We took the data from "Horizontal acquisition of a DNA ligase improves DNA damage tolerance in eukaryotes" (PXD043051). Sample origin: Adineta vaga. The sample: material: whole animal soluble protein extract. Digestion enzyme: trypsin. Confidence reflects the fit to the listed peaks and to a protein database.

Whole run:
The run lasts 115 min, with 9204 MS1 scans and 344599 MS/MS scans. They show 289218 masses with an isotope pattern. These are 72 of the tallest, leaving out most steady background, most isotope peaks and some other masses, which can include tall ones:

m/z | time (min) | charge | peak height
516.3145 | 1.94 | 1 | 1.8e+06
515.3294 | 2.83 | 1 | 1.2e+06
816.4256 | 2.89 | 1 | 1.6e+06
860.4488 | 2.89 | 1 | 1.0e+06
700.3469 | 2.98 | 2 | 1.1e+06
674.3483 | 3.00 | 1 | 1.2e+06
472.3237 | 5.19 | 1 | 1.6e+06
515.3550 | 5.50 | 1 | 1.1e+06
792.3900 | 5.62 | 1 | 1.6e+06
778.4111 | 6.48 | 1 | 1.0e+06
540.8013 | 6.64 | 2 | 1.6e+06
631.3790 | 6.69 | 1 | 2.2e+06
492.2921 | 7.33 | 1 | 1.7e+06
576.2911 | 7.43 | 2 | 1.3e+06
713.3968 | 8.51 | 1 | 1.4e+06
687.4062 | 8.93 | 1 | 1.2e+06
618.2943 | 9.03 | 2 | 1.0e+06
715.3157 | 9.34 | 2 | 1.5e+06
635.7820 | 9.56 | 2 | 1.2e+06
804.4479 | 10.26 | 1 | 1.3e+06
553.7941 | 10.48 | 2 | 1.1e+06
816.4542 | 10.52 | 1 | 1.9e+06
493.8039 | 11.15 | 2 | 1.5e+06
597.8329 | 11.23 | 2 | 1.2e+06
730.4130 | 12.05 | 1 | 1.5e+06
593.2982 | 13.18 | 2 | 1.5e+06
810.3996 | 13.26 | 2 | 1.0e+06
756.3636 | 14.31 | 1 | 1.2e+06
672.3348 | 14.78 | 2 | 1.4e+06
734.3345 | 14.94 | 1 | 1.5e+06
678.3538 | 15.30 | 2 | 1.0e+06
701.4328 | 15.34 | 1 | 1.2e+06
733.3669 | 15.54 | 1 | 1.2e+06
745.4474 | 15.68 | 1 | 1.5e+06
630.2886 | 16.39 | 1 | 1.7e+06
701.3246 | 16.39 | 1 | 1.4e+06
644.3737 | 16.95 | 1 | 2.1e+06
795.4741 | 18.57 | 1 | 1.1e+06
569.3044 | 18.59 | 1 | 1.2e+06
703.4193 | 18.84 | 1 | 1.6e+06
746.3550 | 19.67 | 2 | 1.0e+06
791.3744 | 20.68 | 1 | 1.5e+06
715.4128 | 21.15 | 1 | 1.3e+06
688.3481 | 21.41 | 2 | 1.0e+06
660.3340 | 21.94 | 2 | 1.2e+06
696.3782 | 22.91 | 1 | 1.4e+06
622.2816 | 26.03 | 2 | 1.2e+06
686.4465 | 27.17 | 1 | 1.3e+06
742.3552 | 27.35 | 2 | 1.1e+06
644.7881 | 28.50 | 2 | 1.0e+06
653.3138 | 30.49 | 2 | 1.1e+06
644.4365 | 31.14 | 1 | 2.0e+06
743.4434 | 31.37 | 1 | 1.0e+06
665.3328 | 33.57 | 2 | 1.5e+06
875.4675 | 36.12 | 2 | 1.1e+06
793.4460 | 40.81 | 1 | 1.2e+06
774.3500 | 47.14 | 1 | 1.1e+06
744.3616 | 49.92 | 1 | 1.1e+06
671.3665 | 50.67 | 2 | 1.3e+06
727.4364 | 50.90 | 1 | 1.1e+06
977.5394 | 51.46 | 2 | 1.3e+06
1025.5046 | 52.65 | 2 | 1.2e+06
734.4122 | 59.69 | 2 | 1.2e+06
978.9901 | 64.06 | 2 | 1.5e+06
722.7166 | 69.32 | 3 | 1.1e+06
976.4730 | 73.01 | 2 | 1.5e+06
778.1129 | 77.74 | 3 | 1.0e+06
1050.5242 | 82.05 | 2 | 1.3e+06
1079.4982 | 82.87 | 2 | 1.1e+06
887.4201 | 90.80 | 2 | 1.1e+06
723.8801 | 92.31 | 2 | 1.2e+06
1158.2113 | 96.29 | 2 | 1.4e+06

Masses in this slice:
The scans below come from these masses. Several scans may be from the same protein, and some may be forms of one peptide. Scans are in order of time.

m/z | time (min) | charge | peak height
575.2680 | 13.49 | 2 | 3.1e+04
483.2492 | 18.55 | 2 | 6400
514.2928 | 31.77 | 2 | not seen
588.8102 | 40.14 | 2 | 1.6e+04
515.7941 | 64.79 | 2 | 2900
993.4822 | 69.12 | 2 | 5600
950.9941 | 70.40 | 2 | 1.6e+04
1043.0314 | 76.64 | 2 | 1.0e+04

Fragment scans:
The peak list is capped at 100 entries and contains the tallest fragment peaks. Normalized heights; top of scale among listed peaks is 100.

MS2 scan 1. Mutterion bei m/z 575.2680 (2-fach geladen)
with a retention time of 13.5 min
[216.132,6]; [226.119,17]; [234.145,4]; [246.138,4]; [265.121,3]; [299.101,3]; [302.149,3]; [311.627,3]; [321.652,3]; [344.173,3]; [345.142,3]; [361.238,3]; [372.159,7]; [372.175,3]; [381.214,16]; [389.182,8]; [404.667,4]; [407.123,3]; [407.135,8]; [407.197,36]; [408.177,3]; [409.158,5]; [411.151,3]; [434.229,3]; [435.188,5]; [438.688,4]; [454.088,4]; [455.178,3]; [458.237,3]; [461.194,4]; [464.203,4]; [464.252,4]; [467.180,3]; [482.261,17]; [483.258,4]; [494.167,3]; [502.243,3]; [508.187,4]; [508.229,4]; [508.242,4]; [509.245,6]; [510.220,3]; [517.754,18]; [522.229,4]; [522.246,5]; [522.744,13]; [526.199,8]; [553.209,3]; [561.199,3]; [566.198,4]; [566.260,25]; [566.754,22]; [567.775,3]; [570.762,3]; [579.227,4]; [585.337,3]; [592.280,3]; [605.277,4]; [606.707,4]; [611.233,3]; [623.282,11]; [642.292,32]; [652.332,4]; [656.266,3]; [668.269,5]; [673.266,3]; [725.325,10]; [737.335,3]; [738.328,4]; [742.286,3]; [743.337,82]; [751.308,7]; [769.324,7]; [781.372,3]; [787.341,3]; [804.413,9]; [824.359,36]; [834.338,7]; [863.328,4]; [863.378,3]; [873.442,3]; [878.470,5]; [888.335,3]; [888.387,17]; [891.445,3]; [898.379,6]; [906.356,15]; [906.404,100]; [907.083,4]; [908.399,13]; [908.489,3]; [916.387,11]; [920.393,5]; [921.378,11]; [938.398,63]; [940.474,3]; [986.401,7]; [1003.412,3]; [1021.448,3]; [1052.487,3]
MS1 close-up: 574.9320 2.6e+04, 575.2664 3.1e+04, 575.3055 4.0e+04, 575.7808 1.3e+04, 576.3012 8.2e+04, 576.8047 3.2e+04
Assignment: DKYTC[Carbamidomethyl]TFSK (prob. 99%)
From: Sialate O-acetylesterase domain-containing protein (EDS130_LOCUS13307, A0A814EMX1, Adineta ricciae)
Assigned peaks:
* 906.40 = y7+
* 743.34 = y6+
* 407.20 = b3+
* 642.29 = y5+
* 566.26 = precursor-H2O++
* 566.75 = precursor-NH3++
* 517.75 = y8++
* 888.39 = y7-H2O+
* 226.12 = b2-H2O+
* 482.26 = y4+
* 381.21 = y3+
* 916.39 = b7+
* 725.33 = y6-H2O+
* 389.18 = b3-H2O+
* 526.20 = internal-YTC[Carbamidomethyl]T
* 769.32 = b6+
* 986.40 = b8-NH3+
* 751.31 = b6-H2O+
* 898.38 = b7-H2O+
* 509.25 = y8-NH3++
* 216.13 = a2+
* 668.27 = b5+
* 234.15 = y2+
* 508.24 = b4+
* 464.25 = y4-H2O+
* 1003.41 = b8+
* 372.18 = y6++
* 321.65 = y5++

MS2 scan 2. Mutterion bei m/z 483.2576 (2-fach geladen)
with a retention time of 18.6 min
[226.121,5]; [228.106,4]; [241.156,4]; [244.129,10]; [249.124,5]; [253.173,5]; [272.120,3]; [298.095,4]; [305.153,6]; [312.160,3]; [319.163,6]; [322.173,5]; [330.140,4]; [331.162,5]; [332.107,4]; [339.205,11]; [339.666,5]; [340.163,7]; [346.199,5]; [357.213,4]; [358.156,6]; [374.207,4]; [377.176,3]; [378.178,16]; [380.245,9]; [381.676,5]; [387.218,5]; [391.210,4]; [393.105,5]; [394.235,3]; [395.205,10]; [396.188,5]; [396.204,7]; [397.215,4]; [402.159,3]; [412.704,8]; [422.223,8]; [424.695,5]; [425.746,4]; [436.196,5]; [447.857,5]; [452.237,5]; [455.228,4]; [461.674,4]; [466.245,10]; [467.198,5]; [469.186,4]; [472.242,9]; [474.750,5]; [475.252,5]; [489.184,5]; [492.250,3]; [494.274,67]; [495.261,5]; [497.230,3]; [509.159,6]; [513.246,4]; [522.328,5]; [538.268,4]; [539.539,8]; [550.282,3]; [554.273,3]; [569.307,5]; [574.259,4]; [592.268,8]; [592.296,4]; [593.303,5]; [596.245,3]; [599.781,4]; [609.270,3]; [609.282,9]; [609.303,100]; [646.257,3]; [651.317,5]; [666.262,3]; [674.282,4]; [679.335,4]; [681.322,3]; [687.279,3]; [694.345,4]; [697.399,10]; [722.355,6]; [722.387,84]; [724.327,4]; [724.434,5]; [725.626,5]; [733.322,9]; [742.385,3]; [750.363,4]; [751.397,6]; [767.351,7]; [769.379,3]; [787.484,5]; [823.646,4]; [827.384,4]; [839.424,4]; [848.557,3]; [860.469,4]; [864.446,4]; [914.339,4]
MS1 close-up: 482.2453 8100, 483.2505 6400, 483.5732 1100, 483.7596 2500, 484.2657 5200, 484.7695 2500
Assignment: DKLDVGYR (prob. 90%)
From: Sialate O-acetylesterase domain-containing protein (EDS130_LOCUS13307, A0A814EMX1, Adineta ricciae)
Assigned peaks:
* 609.30 = y5+
* 722.39 = y6+
* 494.27 = y4+
* 378.18 = y3-NH3+
* 339.21 = b3-H2O+
* 395.21 = y3+
* 244.13 = b2+
* 472.24 = b4+
* 592.27 = y5-NH3+
* 396.20 = b7++
* 305.15 = y5++
* 475.25 = precursor-NH3++ isotope
* 226.12 = b2-H2O+
* 474.75 = precursor-NH3++
* 425.75 = y7++
* 357.21 = b3+

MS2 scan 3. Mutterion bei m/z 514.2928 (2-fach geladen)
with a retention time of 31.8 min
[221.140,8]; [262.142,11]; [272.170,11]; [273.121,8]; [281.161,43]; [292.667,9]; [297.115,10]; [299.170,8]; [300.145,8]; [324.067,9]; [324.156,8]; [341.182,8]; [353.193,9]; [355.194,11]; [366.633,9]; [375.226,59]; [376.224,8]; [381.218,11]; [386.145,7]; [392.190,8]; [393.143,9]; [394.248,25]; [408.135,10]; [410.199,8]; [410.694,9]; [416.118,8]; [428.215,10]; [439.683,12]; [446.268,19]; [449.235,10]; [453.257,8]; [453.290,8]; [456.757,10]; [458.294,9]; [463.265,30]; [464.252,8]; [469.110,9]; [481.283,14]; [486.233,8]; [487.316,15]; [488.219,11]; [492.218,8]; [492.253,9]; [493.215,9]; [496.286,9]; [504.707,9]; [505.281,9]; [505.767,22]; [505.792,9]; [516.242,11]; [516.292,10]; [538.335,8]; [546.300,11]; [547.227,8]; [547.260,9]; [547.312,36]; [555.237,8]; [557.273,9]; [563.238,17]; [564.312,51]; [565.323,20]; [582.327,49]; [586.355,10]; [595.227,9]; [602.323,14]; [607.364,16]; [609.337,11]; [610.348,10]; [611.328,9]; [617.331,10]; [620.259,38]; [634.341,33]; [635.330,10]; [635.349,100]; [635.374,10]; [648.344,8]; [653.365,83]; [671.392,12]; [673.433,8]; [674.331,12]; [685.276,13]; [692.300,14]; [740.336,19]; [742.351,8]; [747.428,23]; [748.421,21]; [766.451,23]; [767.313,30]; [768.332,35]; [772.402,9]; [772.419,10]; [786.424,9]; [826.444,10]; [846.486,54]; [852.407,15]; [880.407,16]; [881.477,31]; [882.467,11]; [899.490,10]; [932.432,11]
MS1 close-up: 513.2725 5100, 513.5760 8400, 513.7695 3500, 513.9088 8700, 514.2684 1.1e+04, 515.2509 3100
Assignment: unassigned

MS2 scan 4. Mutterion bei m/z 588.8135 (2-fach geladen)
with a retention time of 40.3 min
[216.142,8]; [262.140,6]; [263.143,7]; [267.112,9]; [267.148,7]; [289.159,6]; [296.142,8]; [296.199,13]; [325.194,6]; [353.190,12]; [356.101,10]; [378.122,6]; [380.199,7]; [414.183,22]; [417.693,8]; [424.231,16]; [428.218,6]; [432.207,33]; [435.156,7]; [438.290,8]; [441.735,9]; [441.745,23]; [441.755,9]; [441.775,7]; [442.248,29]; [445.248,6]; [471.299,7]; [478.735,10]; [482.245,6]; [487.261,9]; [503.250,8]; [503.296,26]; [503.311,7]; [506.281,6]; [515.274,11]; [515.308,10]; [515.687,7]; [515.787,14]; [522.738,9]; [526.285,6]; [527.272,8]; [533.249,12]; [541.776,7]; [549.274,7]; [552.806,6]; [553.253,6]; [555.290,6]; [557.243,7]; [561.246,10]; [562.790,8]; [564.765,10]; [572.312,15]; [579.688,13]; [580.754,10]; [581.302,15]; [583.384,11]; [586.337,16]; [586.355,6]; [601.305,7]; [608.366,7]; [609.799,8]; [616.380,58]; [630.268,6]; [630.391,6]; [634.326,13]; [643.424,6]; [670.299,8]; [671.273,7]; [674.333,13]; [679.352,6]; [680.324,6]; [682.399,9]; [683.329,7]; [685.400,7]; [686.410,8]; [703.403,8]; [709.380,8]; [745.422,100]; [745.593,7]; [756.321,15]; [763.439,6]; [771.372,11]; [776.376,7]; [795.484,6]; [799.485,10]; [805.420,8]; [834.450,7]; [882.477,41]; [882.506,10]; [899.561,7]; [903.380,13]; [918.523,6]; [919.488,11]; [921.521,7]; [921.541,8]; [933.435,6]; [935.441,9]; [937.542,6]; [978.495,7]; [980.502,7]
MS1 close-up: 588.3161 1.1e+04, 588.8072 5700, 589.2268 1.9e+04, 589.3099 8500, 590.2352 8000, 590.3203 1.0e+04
Assignment: FFHELTLNR (prob. 90%)
From: Serine/threonine-protein phosphatase (JYZ213_LOCUS6685, A0A813UU44, Adineta steineri)
Assigned peaks:
* 745.42 = y6+
* 616.38 = y5+
* 882.48 = y7+
* 432.21 = b3+
* 503.30 = y4+
* 441.75 = y7++
* 674.33 = b5+
* 533.25 = a4+
* 515.27 = y8++
* 561.25 = b4+
* 267.15 = a2+
* 506.28 = y8-H2O++
* 289.16 = y2+

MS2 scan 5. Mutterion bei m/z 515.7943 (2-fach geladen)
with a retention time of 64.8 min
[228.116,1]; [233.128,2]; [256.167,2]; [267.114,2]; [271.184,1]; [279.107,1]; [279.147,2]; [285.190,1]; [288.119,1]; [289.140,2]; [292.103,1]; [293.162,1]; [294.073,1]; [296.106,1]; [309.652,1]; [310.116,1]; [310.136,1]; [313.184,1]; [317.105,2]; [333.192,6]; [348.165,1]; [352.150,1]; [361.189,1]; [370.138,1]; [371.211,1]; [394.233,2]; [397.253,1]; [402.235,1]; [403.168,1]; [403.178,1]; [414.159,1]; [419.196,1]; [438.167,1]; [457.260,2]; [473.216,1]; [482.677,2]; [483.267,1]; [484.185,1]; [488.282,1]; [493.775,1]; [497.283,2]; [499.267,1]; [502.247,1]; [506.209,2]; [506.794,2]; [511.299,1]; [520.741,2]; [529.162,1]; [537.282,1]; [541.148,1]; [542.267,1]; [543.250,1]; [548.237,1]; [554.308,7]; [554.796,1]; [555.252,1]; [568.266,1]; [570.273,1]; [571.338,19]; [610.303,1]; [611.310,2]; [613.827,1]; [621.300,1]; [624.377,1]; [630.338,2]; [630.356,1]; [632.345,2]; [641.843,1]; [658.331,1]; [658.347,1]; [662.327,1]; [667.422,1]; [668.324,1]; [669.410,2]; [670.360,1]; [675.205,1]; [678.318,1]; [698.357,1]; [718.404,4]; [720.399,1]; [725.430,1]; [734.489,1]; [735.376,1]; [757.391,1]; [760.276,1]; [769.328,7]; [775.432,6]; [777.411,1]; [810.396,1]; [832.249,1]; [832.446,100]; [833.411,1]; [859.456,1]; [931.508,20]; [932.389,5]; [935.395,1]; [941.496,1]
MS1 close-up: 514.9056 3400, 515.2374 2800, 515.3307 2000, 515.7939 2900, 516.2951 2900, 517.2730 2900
Assignment: VVGGFPWIR (prob. 85%); something unlisted (prob. 15%)
From: Sialate O-acetylesterase domain-containing protein (EDS130_LOCUS13307, A0A814EMX1, Adineta ricciae)
Assigned peaks:
* 832.45 = y7+
* 931.51 = y8+
* 571.34 = y4+
* 554.31 = y4-NH3+
* 775.43 = y6+
* 718.40 = y5+
* 506.79 = precursor-H2O++
* 256.17 = b3+
* 457.26 = y3-NH3+
* 361.19 = internal-VGGF
* 285.19 = a4+
* 313.18 = b4+

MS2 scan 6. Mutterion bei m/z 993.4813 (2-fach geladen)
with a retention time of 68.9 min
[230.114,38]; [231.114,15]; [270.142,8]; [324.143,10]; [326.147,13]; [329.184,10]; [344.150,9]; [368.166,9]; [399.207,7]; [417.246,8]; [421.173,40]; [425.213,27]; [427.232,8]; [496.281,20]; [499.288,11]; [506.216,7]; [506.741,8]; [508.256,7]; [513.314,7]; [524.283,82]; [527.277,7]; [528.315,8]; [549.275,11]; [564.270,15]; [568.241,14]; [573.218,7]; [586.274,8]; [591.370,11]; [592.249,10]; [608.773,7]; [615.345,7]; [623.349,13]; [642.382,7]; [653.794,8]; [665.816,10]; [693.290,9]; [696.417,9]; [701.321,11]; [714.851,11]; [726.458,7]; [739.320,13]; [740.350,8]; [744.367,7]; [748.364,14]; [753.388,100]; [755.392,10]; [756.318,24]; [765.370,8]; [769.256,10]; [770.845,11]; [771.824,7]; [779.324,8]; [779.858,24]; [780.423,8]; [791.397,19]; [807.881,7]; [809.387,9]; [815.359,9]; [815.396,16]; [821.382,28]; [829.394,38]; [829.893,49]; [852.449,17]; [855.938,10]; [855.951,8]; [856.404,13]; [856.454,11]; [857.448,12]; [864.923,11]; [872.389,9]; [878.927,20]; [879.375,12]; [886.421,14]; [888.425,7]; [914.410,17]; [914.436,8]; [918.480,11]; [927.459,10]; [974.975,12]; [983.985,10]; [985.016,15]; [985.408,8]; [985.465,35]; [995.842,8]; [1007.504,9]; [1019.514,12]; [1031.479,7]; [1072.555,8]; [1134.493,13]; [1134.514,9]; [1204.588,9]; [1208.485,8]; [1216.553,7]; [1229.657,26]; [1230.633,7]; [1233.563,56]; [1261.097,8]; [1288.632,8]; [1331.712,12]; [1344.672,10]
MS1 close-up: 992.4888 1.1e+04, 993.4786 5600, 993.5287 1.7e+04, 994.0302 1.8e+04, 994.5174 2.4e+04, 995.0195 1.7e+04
Assignment: WHQTFDVGYVPNNVVPN (prob. 99%)
From: Sialate O-acetylesterase domain-containing protein (EDS130_LOCUS13307, A0A814EMX1, Adineta ricciae)
Assigned peaks:
* 753.39 = y7+
* 524.28 = internal-PNNVV
* 1233.56 = b10+
* 829.89 = b14++ isotope
* 829.39 = b14++
* 230.11 = y2+
* 425.21 = internal-VPNN
* 779.86 = b13++
* 878.93 = b15++
* 914.41 = b7+
* 852.45 = y8+
* 886.42 = a7+
* 1134.49 = b9+
* 326.15 = internal-PNN
* 770.85 = b13-H2O++
* 927.46 = b16++
* 324.14 = b2+
* 329.18 = y3+
* 665.82 = b11++
* 815.36 = b6+
* 427.23 = internal-NNVV
* 1072.56 = y10+
* 1216.55 = b10-NH3+
* 608.77 = b10-NH3++

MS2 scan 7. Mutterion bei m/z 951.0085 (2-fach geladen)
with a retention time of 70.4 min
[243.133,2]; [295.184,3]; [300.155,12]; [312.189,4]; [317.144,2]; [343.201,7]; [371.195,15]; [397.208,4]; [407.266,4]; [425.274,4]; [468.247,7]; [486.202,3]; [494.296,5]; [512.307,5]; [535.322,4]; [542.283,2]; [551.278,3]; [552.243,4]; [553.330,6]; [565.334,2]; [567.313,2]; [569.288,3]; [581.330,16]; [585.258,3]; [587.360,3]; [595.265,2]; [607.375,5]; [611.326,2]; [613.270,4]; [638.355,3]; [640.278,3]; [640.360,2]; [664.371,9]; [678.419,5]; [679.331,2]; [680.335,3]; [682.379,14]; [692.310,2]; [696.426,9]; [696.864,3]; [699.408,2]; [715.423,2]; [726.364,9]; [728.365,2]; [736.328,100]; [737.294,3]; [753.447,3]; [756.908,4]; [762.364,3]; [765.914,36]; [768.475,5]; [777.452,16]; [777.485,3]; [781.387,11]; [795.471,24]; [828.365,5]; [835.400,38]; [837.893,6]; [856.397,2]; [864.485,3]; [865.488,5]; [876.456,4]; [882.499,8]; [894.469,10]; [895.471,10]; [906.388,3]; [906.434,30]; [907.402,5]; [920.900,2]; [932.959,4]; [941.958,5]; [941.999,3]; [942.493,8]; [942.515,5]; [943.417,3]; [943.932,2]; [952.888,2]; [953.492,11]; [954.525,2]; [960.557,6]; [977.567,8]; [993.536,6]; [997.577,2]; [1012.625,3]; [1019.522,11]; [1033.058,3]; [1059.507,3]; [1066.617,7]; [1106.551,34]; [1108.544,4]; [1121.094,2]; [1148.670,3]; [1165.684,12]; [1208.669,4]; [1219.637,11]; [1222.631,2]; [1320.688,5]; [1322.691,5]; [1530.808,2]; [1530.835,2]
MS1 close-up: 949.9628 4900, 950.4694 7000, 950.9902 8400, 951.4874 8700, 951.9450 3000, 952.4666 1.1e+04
Assignment: IEGAPLTISLAVPSSC[Carbamidomethyl]ASK (prob. 99%)
From: Sialate O-acetylesterase domain-containing protein (EDS130_LOCUS13307, A0A814EMX1, Adineta ricciae)
Assigned peaks:
* 736.33 = y7+
* 835.40 = y8+
* 765.91 = y15++
* 1106.55 = y11+
* 906.43 = y9+
* 795.47 = b8+
* 777.45 = b8-H2O+
* 581.33 = b6+
* 371.20 = b4+
* 682.38 = b7+
* 300.16 = b3+
* 1165.68 = b12+
* 1019.52 = y10+
* 1219.64 = y12+
* 894.47 = y18++
* 664.37 = b7-H2O+
* 942.49 = precursor-NH3++
* 977.57 = b10-H2O+
* 882.50 = b9+
* 343.20 = a4+
* 1066.62 = b11+
* 468.25 = b5+
* 1320.69 = y13+
* 512.31 = internal-PLTIS
* 756.91 = y15-H2O++
* 425.27 = internal-PLTI
* 552.24 = y5+
* 942.00 = precursor-H2O++
* 864.49 = b9-H2O+
* 243.13 = b2+
* 1530.81 = y15+
Likely co-fragmented peptide: ISDC[Carbamidomethyl]ESTIVITSDFGVR/2 at m/z 949.96, with y6+ 680.34, y7+ 781.39, b8+ 906.39, y9+ 993.54

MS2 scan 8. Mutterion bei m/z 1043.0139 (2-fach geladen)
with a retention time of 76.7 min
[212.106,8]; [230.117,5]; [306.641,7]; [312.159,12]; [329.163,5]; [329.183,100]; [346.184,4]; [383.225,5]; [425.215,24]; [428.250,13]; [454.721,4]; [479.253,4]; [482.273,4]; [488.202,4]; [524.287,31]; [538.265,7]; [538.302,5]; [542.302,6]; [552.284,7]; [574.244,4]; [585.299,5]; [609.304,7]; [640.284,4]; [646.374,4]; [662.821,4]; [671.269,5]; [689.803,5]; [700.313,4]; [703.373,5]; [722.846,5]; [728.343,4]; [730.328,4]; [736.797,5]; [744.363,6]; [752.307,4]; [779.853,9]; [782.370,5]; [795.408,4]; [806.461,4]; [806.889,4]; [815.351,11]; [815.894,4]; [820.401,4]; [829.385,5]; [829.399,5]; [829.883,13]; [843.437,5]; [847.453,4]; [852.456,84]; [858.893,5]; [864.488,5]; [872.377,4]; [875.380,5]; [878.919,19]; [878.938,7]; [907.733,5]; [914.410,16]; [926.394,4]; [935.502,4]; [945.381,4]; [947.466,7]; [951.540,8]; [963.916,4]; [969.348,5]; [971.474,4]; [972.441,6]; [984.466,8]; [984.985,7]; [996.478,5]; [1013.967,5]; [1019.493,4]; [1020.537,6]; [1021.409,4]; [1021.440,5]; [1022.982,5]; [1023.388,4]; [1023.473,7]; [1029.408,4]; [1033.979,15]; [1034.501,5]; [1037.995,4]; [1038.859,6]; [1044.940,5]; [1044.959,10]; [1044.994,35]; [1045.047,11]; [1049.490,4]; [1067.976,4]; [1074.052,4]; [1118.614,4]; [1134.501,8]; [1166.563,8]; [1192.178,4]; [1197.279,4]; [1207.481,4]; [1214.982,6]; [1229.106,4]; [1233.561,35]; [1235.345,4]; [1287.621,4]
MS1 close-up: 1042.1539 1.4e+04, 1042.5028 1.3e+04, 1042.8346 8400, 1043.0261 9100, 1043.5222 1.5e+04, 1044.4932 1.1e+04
Compared with scan 6, the neutral mass is about 99.07 Da heavier. Recurring here: that scan's b6+, b7+, b9+, b10+, b13++, b14++ and b15++. Moved by the same mass: scan 6's y2+ to 329.18 (y3+ here), y3+ to 428.25 (y4+ here), y7+ to 852.46 (y8+ here).
Assignment: WHQTFDVGYVPNNVVPNV (prob. 99%)
From: Sialate O-acetylesterase domain-containing protein (EDS130_LOCUS13307, A0A814EMX1, Adineta ricciae)
Assigned peaks:
* 329.18 = y3+
* 852.46 = y8+
* 1233.56 = b10+
* 425.22 = internal-VPNN
* 878.92 = b15++
* 914.41 = b7+
* 428.25 = y4+
* 312.16 = y3-NH3+
* 815.35 = b6+
* 779.85 = b13++
* 1134.50 = b9+
* 951.54 = y9+
* 984.47 = b17++
* 1034.50 = precursor-NH3++
* 722.85 = b12++
* 829.39 = b14++
* 700.31 = b5+
* 820.40 = b14-H2O++

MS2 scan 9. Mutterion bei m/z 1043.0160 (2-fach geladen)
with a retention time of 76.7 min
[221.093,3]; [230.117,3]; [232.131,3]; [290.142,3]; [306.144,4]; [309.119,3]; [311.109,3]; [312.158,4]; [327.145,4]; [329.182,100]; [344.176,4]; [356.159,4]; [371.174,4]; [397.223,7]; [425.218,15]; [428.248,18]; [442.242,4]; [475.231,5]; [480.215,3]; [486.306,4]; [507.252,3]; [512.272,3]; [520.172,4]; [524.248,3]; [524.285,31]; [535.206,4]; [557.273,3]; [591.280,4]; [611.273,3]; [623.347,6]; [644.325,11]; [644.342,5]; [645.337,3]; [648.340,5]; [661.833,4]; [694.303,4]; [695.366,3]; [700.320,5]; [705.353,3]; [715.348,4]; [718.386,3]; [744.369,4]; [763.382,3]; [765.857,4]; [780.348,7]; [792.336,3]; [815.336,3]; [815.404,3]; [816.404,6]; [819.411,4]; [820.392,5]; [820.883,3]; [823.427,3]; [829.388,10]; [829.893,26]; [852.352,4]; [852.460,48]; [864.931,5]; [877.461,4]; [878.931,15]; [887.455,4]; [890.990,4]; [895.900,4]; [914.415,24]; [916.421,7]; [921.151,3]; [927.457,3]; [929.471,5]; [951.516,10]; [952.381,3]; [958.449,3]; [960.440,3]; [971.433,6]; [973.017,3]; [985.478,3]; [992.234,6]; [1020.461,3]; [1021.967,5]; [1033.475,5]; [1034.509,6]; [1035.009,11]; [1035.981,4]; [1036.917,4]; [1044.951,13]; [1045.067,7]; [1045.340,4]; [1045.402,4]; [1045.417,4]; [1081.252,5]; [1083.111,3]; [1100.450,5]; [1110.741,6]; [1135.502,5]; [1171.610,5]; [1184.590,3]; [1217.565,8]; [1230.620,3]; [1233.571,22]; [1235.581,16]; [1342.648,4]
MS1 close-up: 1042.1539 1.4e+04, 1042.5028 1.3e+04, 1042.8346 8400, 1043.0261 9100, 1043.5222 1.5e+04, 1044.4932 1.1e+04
The same precursor as scan 8 and at about the same time. Recurring here: scan 8's b6+, b7+, b10+, b14++, b15++, y3+, y4+ and y8+.
Assignment: WHQTFDVGYVPNNVVPNV (prob. 99%)
From: Sialate O-acetylesterase domain-containing protein (EDS130_LOCUS13307, A0A814EMX1, Adineta ricciae)
Assigned peaks:
* 329.18 = y3+
* 852.46 = y8+
* 524.29 = internal-PNNVV
* 914.42 = b7+
* 1233.57 = b10+
* 428.25 = y4+
* 878.93 = b15++
* 1035.01 = precursor-NH3++ isotope
* 829.39 = b14++
* 951.52 = y9+
* 971.43 = b8+
* 1034.51 = precursor-NH3++
* 700.32 = b5+
* 1171.61 = y11+
* 820.39 = b14-H2O++
* 312.16 = y3-NH3+
* 221.09 = internal-GY
* 815.34 = b6+
* 820.88 = b14-NH3++
* 232.13 = y2+
* 927.46 = b16++

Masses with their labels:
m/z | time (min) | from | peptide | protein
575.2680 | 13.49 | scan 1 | DKYTC[Carbamidomethyl]TFSK | Sialate O-acetylesterase domain-containing protein (A0A814EMX1)
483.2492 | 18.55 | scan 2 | DKLDVGYR | Sialate O-acetylesterase domain-containing protein (A0A814EMX1)
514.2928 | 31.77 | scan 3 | no label | -
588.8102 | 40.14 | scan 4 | FFHELTLNR | Serine/threonine-protein phosphatase (A0A813UU44)
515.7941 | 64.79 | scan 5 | VVGGFPWIR | Sialate O-acetylesterase domain-containing protein (A0A814EMX1)
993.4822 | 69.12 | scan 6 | WHQTFDVGYVPNNVVPN | Sialate O-acetylesterase domain-containing protein (A0A814EMX1)
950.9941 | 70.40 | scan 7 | IEGAPLTISLAVPSSC[Carbamidomethyl]ASK | Sialate O-acetylesterase domain-containing protein (A0A814EMX1)
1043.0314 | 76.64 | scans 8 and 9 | WHQTFDVGYVPNNVVPNV | Sialate O-acetylesterase domain-containing protein (A0A814EMX1)

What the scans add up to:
- Scans 1, 2, 5, 6, 7, 8 and 9: 6 peptides of Sialate O-acetylesterase domain-containing protein (EDS130_LOCUS13307, A0A814EMX1, Adineta ricciae). These scans cover residues 288-296, 333-359, 378-385 and 464-482 of its 520 residues.